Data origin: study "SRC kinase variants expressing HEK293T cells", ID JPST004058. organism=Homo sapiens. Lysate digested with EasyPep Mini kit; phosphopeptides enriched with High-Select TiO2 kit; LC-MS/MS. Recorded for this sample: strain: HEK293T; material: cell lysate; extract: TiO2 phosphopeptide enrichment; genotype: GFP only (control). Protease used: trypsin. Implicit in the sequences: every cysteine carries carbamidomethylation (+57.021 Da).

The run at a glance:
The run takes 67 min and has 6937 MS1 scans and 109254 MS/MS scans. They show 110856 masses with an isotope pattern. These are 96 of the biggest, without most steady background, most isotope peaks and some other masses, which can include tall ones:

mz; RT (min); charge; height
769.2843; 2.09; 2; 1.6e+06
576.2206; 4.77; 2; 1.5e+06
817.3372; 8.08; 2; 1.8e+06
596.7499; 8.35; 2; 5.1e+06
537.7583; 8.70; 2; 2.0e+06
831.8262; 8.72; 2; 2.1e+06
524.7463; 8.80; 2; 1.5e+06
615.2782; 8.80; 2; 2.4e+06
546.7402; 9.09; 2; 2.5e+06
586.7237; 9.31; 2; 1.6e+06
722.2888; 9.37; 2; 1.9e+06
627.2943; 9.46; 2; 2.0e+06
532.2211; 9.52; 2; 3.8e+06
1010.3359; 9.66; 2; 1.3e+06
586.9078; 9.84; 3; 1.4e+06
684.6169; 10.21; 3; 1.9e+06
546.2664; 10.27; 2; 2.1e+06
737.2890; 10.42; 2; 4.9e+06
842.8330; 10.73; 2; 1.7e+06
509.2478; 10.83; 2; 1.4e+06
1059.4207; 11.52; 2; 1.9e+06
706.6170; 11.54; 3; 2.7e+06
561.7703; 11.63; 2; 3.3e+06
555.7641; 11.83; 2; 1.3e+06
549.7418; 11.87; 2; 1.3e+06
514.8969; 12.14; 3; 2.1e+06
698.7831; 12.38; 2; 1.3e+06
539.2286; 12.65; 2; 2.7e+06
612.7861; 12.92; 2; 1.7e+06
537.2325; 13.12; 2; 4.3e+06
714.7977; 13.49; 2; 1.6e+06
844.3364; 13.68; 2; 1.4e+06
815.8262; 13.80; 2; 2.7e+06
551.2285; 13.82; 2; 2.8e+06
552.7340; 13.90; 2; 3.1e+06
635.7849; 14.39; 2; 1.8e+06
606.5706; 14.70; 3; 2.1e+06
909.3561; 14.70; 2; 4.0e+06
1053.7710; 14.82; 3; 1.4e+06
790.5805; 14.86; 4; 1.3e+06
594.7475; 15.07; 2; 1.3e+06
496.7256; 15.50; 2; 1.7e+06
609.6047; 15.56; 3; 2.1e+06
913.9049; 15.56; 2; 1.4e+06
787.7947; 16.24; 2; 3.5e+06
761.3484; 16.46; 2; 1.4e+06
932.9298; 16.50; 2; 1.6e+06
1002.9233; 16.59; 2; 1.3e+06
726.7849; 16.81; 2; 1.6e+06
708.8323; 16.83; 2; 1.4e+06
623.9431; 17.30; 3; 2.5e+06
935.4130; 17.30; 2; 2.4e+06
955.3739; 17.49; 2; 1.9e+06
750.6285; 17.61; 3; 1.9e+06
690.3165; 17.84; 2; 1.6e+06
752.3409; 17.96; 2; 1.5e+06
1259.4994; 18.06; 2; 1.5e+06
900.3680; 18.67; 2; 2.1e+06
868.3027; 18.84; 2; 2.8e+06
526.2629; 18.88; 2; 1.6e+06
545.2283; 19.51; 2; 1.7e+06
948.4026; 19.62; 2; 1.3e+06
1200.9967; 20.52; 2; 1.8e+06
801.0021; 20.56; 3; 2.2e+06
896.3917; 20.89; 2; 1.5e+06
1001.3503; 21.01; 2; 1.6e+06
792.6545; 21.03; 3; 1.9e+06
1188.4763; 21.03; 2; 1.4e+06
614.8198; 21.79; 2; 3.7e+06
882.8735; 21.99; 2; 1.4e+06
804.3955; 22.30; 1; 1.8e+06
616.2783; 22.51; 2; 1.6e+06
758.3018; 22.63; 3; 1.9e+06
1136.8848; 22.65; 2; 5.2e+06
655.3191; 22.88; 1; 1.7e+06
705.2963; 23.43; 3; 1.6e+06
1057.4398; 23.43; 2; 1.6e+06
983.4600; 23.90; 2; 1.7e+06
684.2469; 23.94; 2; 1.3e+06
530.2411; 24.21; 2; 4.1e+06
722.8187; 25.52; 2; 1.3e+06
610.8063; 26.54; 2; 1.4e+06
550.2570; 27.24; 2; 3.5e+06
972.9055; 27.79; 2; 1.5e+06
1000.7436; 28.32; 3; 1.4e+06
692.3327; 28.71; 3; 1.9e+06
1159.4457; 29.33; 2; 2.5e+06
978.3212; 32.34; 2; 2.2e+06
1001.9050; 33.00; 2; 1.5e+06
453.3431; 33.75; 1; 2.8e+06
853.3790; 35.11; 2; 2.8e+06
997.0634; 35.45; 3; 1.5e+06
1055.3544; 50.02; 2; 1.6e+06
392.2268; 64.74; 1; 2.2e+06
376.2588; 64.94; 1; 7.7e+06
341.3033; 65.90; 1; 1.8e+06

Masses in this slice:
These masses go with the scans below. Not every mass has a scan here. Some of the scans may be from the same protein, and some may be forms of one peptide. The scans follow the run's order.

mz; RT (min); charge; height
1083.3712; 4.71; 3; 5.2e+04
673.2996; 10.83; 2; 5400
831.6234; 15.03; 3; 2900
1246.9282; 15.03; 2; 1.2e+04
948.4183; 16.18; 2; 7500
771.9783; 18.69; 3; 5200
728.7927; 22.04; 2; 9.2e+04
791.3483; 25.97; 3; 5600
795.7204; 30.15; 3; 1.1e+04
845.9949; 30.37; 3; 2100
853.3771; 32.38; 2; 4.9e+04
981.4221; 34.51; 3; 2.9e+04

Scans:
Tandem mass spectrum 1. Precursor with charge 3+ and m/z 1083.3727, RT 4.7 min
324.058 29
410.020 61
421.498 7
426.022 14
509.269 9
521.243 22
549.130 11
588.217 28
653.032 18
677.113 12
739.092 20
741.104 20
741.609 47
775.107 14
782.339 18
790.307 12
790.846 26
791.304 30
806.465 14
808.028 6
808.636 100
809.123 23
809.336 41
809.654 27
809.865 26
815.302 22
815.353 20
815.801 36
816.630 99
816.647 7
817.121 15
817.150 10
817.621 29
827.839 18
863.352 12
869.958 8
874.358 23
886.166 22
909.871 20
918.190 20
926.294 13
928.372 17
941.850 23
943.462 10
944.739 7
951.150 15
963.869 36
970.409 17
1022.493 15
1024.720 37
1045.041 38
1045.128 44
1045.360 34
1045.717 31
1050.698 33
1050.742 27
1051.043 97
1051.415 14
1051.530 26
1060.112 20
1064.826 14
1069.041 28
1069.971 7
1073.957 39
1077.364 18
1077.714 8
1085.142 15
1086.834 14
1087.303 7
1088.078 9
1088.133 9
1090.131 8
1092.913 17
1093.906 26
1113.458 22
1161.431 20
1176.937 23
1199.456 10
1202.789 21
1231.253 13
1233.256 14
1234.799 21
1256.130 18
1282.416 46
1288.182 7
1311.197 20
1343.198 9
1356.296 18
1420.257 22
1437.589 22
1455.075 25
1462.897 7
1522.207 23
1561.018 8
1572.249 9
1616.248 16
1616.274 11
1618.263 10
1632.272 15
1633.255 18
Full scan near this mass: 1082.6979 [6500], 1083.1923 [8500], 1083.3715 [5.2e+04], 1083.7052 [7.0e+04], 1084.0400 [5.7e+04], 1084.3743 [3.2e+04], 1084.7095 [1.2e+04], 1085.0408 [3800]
Matches: unknown

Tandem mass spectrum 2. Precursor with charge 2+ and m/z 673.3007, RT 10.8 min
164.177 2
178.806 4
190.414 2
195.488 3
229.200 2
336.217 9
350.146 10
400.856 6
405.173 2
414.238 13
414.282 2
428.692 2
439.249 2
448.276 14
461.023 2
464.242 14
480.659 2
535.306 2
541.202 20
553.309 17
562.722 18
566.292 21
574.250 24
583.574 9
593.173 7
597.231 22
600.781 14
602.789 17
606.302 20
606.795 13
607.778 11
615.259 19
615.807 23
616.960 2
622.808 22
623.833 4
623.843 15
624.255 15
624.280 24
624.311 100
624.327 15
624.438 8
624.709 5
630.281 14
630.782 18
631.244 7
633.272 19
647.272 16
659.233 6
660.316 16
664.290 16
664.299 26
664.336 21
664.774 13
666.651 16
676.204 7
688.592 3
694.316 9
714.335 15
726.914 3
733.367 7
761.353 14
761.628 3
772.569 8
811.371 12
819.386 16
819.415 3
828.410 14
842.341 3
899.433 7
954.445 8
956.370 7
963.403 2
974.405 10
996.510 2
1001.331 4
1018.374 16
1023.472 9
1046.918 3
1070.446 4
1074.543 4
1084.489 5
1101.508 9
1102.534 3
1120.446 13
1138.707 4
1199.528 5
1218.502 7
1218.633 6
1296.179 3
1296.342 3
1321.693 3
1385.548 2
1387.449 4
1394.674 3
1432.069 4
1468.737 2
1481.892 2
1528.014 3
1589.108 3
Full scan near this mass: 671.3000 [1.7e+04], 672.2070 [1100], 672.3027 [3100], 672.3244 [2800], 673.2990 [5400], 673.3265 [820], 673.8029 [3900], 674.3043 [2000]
Matches:
1) KPSTSSVTS[Phospho]DEK (65%)
2) KPSTSSVT[Phospho]SDEK (25%)
The fragments leave the site open.
Peak annotations for the first candidate: 624.311 is parent-H3PO4²⁺; 660.316 is y6-H3PO4; 664.290 is parent-H2O²⁺; 414.238 is b4; 664.774 is parent-NH3²⁺; 1120.446 is y10; 1101.508 is b11-H3PO4; 659.233 is y5; 1070.446 is b10

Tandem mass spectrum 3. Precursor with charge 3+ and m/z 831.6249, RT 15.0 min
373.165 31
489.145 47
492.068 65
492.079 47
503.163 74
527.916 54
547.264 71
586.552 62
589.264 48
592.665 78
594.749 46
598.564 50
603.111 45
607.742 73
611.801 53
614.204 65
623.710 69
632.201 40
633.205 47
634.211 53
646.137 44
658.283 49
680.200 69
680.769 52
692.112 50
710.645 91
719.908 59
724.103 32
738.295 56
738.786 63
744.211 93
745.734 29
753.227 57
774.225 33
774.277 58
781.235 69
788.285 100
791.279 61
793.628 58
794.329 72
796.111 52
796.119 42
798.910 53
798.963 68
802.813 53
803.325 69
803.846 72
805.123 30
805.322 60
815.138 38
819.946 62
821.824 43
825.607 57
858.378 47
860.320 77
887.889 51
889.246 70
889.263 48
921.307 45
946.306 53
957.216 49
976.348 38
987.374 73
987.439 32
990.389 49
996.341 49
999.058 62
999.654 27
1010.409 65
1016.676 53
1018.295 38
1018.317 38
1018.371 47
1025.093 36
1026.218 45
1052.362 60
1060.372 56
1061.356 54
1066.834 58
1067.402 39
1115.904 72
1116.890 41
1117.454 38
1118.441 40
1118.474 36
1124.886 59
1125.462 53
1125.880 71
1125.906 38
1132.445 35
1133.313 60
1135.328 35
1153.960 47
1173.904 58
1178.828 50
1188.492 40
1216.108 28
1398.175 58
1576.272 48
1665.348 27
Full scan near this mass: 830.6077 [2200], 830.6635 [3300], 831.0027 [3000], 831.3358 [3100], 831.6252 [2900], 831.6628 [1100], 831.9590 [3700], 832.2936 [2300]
Matches:
1) DEEEEKEVENEDEDDDDS[Phospho]DK (99%)
Peak annotations: 744.211 is y12-H2O²⁺; 860.320 is b14²⁺; 503.163 is b4; 607.742 is b10-NH3²⁺; 1115.904 is y18-H2O²⁺; 889.246 is y7; 680.200 is y11-NH3²⁺; 798.963 is parent-H3PO4³⁺; 614.204 is b5-H2O; 791.279 is y7-H3PO4; 1133.313 is y9; 1124.886 is y18²⁺; 753.227 is y12²⁺; 825.607 is parent-H2O³⁺; 738.295 is b12²⁺; 1060.372 is y17²⁺; 802.813 is b13²⁺; 680.769 is b11²⁺; 489.145 is int. EDED; 632.201 is b5; 1018.295 is y8; 1117.454 is b9; 774.225 is y6

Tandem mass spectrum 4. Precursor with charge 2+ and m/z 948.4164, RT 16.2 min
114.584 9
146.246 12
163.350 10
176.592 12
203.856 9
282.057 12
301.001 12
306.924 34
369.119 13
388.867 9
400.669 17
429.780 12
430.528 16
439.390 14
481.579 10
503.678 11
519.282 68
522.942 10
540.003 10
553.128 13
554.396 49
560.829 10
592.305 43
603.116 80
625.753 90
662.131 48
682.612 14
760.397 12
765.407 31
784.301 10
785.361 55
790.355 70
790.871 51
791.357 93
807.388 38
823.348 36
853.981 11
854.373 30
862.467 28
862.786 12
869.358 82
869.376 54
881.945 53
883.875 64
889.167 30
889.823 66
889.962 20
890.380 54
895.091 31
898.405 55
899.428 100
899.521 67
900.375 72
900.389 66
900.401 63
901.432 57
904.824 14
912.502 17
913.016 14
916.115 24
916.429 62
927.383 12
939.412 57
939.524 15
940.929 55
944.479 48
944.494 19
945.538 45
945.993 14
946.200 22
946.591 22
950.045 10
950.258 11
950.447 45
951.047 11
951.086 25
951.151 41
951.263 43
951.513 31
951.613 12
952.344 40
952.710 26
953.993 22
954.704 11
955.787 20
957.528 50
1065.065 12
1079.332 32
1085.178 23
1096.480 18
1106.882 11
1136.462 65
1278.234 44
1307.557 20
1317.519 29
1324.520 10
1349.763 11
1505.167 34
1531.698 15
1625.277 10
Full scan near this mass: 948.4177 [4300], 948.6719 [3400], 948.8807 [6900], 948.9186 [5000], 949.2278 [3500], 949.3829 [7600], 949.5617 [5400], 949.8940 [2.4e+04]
Matches:
1) GGSDGTPRGS[Phospho]PSPASVSSGR (80%)
Peak annotations: 899.428 is parent-H3PO4²⁺; 790.355 is y16²⁺; 939.412 is parent-H2O²⁺; 785.361 is b9; 944.479 is y10; 592.305 is y6; 952.344 is b10; 854.373 is b10-H3PO4; 1307.557 is y13-NH3; 760.397 is y8

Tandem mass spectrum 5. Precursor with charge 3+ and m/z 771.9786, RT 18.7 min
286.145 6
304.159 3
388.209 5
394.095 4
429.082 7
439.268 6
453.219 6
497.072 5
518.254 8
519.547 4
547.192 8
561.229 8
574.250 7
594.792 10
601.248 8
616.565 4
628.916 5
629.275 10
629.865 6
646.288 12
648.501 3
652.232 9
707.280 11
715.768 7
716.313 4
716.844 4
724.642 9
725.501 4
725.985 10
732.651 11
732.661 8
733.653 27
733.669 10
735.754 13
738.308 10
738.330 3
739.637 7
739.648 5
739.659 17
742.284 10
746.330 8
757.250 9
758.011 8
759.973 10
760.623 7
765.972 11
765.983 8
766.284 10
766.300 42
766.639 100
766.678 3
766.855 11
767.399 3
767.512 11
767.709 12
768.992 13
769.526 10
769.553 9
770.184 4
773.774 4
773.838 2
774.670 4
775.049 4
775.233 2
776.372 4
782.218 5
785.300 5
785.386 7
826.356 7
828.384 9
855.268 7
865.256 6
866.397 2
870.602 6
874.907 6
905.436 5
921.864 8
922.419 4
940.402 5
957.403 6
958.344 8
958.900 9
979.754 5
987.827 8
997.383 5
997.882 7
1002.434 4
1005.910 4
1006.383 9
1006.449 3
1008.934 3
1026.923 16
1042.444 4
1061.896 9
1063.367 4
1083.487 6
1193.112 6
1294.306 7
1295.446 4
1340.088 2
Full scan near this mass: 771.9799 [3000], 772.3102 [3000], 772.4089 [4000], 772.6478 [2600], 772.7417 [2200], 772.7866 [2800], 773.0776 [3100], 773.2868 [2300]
Matches:
1) CTS[Phospho]HSETPTVDDEEKVDER (60%)
2) CTSHS[Phospho]ETPTVDDEEKVDER (20%)
3) CT[Phospho]SHSETPTVDDEEKVDER (5%)
The fragments leave the site open.
Peak annotations for the first candidate: 766.639 is parent-NH3³⁺ 13C; 766.300 is parent-NH3³⁺; 1026.923 is y17²⁺; 766.855 is y13²⁺; 765.972 is parent-H2O³⁺; 1061.896 is b18-NH3²⁺; 518.254 is y4; 429.082 is b3; 997.882 is b17-NH3²⁺ 13C; 874.907 is y15²⁺; 865.256 is b7-H2O; 286.145 is y2-H2O; 782.218 is b6; 997.383 is b17-NH3²⁺; 785.300 is b7-H3PO4; 1295.446 is b11; 1002.434 is y8-NH3; 1063.367 is b9-H2O; 304.159 is y2

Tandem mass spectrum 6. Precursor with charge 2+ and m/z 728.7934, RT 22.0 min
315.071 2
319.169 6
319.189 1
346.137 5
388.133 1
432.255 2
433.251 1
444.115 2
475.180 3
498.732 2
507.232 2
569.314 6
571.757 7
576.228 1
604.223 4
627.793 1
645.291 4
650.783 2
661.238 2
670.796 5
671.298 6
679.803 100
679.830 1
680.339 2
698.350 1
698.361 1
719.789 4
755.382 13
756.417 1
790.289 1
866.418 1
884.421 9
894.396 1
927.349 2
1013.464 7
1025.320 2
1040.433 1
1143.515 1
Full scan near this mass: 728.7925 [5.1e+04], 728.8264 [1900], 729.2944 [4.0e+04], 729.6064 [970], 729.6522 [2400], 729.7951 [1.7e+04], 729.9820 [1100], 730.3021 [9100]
Matches:
1) S[Phospho]FEEEGEHLGSR (99%)
Peak annotations: 679.803 is parent-H3PO4²⁺; 755.382 is y7; 884.421 is y8; 1013.464 is y9; 571.757 is y10²⁺; 569.314 is y5; 319.169 is y3; 346.137 is b3-H3PO4; 604.223 is b5-H3PO4; 645.291 is y11²⁺; 719.789 is parent-H2O²⁺; 475.180 is b4-H3PO4; 680.339 is y6-H2O; 507.232 is y9²⁺; 432.255 is y4; 661.238 is b6-H3PO4; 315.071 is b2; 927.349 is b8-H3PO4; 1025.320 is b8; 444.115 is b3; 1040.433 is b9-H3PO4; 790.289 is b7-H3PO4; 698.361 is y6; 388.133 is int. EEE; 866.418 is y8-H2O

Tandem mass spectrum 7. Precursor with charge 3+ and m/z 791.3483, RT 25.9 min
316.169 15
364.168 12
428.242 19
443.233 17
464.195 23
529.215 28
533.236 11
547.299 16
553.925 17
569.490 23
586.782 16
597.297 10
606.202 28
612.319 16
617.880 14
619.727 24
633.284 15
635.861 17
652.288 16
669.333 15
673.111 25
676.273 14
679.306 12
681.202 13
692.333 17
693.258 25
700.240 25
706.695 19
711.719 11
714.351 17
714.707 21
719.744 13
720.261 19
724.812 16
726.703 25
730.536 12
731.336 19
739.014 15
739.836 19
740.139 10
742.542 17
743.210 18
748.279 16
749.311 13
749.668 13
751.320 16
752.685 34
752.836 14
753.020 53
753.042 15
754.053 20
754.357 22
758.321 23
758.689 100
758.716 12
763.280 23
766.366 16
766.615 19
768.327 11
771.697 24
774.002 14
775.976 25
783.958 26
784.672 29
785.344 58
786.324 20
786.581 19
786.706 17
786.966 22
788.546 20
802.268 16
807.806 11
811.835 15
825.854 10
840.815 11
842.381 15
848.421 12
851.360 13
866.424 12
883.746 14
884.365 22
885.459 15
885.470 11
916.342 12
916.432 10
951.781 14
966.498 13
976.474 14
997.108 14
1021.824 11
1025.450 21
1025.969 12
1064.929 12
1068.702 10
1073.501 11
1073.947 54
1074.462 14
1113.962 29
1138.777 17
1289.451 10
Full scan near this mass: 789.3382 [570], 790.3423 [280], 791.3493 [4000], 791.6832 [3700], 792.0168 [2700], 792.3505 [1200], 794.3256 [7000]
Matches:
1) KPSTS[Phospho]SVTS[Phospho]DEKVDYVQVDK (20%)
2) KPSTSS[Phospho]VTS[Phospho]DEKVDYVQVDK (15%)
3) KPS[Phospho]TSSVTS[Phospho]DEKVDYVQVDK (10%)
4) KPSTS[Phospho]S[Phospho]VTSDEKVDYVQVDK (10%)
The fragments leave the site open.
Peak annotations for the first candidate: 758.689 is parent-H3PO4³⁺; 785.344 is parent-H2O³⁺; 1073.947 is y18²⁺; 1113.962 is y19-NH3²⁺; 547.299 is y9²⁺; 669.333 is y11²⁺; 752.836 is y12²⁺; 851.360 is b8-NH3; 848.421 is y7-H2O; 866.424 is y7

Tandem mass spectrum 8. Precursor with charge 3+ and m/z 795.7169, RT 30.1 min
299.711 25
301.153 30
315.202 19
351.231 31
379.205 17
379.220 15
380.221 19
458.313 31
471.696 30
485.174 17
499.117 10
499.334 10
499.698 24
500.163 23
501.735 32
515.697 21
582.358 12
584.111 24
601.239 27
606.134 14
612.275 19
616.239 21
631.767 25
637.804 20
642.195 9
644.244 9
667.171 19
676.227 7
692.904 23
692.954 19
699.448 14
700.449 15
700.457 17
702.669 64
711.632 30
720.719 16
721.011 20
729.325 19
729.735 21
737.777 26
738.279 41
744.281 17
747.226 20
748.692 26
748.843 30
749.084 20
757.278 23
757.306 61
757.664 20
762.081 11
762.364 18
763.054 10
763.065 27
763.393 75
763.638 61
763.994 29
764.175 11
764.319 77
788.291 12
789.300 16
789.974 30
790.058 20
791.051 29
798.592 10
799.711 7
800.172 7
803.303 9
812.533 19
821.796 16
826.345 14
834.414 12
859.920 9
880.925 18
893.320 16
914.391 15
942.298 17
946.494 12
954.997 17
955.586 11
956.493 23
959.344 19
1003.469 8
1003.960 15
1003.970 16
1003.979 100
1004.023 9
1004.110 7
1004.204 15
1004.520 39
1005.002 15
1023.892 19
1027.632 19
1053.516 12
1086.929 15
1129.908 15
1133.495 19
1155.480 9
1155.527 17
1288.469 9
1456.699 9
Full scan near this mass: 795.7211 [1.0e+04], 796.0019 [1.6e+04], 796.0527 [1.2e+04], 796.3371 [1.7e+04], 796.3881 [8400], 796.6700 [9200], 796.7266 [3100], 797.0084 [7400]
Matches:
1) AAHVPENS[Phospho]DTEQDVLTVKPVR (75%)
2) AAHVPENSDT[Phospho]EQDVLTVKPVR (15%)
The fragments leave the site open.
Peak annotations for the first candidate: 1003.979 is y17²⁺; 738.279 is b13²⁺ 13C; 1004.520 is y18-H3PO4²⁺; 763.065 is parent-H3PO4³⁺; 737.777 is b13²⁺; 299.711 is y5²⁺; 692.904 is y12²⁺; 616.239 is b11²⁺; 790.058 is parent-NH3³⁺; 812.533 is y7; 1133.495 is b11-H3PO4; 954.997 is y17-H3PO4²⁺; 379.205 is b4; 699.448 is y6; 1053.516 is y18²⁺; 499.334 is y4

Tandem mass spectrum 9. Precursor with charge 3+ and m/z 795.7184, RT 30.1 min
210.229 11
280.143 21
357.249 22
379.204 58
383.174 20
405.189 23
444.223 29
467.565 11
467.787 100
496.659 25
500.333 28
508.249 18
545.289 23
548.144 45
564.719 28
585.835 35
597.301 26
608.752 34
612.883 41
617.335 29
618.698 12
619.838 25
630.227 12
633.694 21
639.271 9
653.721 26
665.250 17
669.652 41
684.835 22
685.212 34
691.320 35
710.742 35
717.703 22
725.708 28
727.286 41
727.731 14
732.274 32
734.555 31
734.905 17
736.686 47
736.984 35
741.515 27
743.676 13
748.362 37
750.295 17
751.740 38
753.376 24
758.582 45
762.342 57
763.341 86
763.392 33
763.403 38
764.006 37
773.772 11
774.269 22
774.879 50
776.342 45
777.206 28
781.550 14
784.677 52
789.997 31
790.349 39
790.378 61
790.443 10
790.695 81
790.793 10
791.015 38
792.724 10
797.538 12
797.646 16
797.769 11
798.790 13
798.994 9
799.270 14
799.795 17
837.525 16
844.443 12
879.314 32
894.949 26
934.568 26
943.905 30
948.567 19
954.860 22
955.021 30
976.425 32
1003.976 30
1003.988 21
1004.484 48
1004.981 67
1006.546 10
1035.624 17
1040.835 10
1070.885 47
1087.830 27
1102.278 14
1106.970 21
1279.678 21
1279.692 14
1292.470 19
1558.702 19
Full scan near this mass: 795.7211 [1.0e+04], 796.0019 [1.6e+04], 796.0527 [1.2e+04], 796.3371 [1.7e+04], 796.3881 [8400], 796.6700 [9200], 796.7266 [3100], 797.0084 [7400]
Matches:
1) AAHVPENSDTEQDVLT[Phospho]VKPVR (55%)
Peak annotations: 1004.981 is y17²⁺ 13C2; 790.378 is y13²⁺; 379.204 is b4; 1004.484 is y17²⁺ 13C; 1003.976 is y17²⁺; 943.905 is b17²⁺; 545.289 is y9-NH3²⁺; 280.143 is b3

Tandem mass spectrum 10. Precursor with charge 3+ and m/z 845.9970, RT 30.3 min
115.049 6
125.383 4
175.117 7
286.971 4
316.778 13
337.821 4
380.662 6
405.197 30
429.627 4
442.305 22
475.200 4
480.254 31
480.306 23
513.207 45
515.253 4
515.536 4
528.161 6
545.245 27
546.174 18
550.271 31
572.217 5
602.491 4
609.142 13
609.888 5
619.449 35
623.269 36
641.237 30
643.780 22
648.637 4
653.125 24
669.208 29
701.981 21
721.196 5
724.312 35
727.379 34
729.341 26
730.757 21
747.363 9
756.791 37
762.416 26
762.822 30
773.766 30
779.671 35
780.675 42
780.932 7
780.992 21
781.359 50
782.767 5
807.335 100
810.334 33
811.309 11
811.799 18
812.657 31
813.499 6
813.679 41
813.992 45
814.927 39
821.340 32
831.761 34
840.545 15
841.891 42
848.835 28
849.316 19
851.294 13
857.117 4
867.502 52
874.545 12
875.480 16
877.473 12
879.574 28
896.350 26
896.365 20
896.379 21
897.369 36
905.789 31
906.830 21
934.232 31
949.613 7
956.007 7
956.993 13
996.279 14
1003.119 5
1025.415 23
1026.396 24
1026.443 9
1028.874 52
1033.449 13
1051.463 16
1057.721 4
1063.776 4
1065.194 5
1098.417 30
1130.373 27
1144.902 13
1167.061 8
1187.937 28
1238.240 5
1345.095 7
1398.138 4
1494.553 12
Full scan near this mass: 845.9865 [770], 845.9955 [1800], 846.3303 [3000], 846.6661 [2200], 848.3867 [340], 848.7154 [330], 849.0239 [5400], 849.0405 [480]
Matches:
1) KLVEEQFS[Phospho]S[Phospho]SSEEGDEDFEGK (30%)
2) KLVEEQFSS[Phospho]S[Phospho]SEEGDEDFEGK (20%)
3) KLVEEQFSS[Phospho]SS[Phospho]EEGDEDFEGK (15%)
4) KLVEEQFS[Phospho]SS[Phospho]SEEGDEDFEGK (10%)
The fragments leave the site open.
Peak annotations for the first candidate: 1028.874 is b17²⁺; 513.207 is y9²⁺; 724.312 is y6; 831.761 is y14²⁺; 821.340 is y7-H2O; 480.254 is y4; 1025.415 is y9; 906.830 is b15²⁺; 896.365 is y8; 849.316 is b14²⁺; 811.799 is b13-H2O²⁺; 1494.553 is b12-NH3; 782.767 is y14-H3PO4²⁺

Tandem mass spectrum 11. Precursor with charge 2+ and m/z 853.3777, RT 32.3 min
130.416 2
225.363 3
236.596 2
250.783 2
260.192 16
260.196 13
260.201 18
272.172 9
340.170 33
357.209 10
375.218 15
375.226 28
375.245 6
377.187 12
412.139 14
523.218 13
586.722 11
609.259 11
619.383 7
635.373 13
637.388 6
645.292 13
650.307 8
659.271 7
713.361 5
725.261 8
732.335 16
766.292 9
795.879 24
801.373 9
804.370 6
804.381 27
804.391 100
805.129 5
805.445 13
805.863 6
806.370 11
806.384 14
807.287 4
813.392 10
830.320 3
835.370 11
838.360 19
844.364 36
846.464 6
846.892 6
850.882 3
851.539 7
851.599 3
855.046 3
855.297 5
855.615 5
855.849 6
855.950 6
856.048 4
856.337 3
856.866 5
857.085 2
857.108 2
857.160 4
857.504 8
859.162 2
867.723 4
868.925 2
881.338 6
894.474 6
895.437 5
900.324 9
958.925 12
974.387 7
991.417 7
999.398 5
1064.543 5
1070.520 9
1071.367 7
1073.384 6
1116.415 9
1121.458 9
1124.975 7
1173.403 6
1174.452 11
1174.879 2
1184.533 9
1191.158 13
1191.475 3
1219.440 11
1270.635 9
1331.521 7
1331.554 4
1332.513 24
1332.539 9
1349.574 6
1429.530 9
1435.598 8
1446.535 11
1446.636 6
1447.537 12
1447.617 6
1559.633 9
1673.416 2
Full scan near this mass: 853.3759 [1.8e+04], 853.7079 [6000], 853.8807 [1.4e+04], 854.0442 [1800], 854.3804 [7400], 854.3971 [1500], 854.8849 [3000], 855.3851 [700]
Matches:
1) RNSSEASS[Phospho]GDFLDLK (75%)
2) RNSSEAS[Phospho]SGDFLDLK (15%)
3) RNS[Phospho]SEASSGDFLDLK (5%)
The fragments leave the site open.
Peak annotations for the first candidate: 804.391 is parent-H3PO4²⁺; 844.364 is parent-H2O²⁺; 340.170 is b3-H2O; 375.226 is y3; 732.335 is b7; 645.292 is b6; 260.196 is y2; 635.373 is y5; 1447.537 is b13 13C; 1446.535 is b13; 357.209 is y3-H2O; 1429.530 is b13-NH3; 1559.633 is b14; 1435.598 is y13; 1071.367 is b10; 1331.521 is b12; 1331.554 is y12-NH3

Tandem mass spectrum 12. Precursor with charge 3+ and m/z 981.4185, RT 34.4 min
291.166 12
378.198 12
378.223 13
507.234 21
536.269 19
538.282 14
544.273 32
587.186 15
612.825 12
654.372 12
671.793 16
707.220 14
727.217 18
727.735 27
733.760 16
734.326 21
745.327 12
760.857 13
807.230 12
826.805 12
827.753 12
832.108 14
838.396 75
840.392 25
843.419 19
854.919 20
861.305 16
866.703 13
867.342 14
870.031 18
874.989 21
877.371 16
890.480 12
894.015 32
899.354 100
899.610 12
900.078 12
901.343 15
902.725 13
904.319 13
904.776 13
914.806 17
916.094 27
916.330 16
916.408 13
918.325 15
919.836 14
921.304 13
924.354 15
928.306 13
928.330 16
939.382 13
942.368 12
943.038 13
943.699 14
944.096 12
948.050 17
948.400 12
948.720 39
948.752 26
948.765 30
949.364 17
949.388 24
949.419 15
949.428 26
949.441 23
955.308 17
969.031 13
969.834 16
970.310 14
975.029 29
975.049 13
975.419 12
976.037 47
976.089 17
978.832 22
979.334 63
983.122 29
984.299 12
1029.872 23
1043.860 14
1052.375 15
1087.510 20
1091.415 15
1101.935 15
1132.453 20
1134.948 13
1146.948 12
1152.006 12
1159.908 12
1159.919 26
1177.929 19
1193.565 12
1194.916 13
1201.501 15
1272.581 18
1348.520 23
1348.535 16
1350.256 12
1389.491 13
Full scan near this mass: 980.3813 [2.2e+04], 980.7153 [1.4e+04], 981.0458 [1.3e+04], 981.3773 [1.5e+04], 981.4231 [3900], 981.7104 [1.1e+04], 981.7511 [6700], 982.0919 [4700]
Matches: none found

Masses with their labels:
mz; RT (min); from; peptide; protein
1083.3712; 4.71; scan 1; unknown; -
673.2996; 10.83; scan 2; KPSTSSVTS[Phospho]DEK (site uncertain); GAB2
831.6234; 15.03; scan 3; DEEEEKEVENEDEDDDDS[Phospho]DK; BCCIP
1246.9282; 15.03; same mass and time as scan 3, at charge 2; DEEEEKEVENEDEDDDDS[Phospho]DK; BCCIP
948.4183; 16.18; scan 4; GGSDGTPRGS[Phospho]PSPASVSSGR (uncertain); ARAF, if the peptide is right
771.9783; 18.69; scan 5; CTS[Phospho]HSETPTVDDEEKVDER (site uncertain); SVIL
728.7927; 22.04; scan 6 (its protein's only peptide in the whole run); S[Phospho]FEEEGEHLGSR; OSBPL1A (rests on one peptide)
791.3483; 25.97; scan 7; KPSTS[Phospho]SVTS[Phospho]DEKVDYVQVDK (only a guess); GAB2, if the peptide is right
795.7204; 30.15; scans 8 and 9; AAHVPENS[Phospho]DTEQDVLTVKPVR (site uncertain); ZNF106
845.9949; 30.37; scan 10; KLVEEQFS[Phospho]S[Phospho]SSEEGDEDFEGK (only a guess); NFXL1, if the peptide is right
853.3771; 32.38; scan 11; RNSSEASS[Phospho]GDFLDLK (site uncertain); JPT1
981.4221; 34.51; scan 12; unknown; -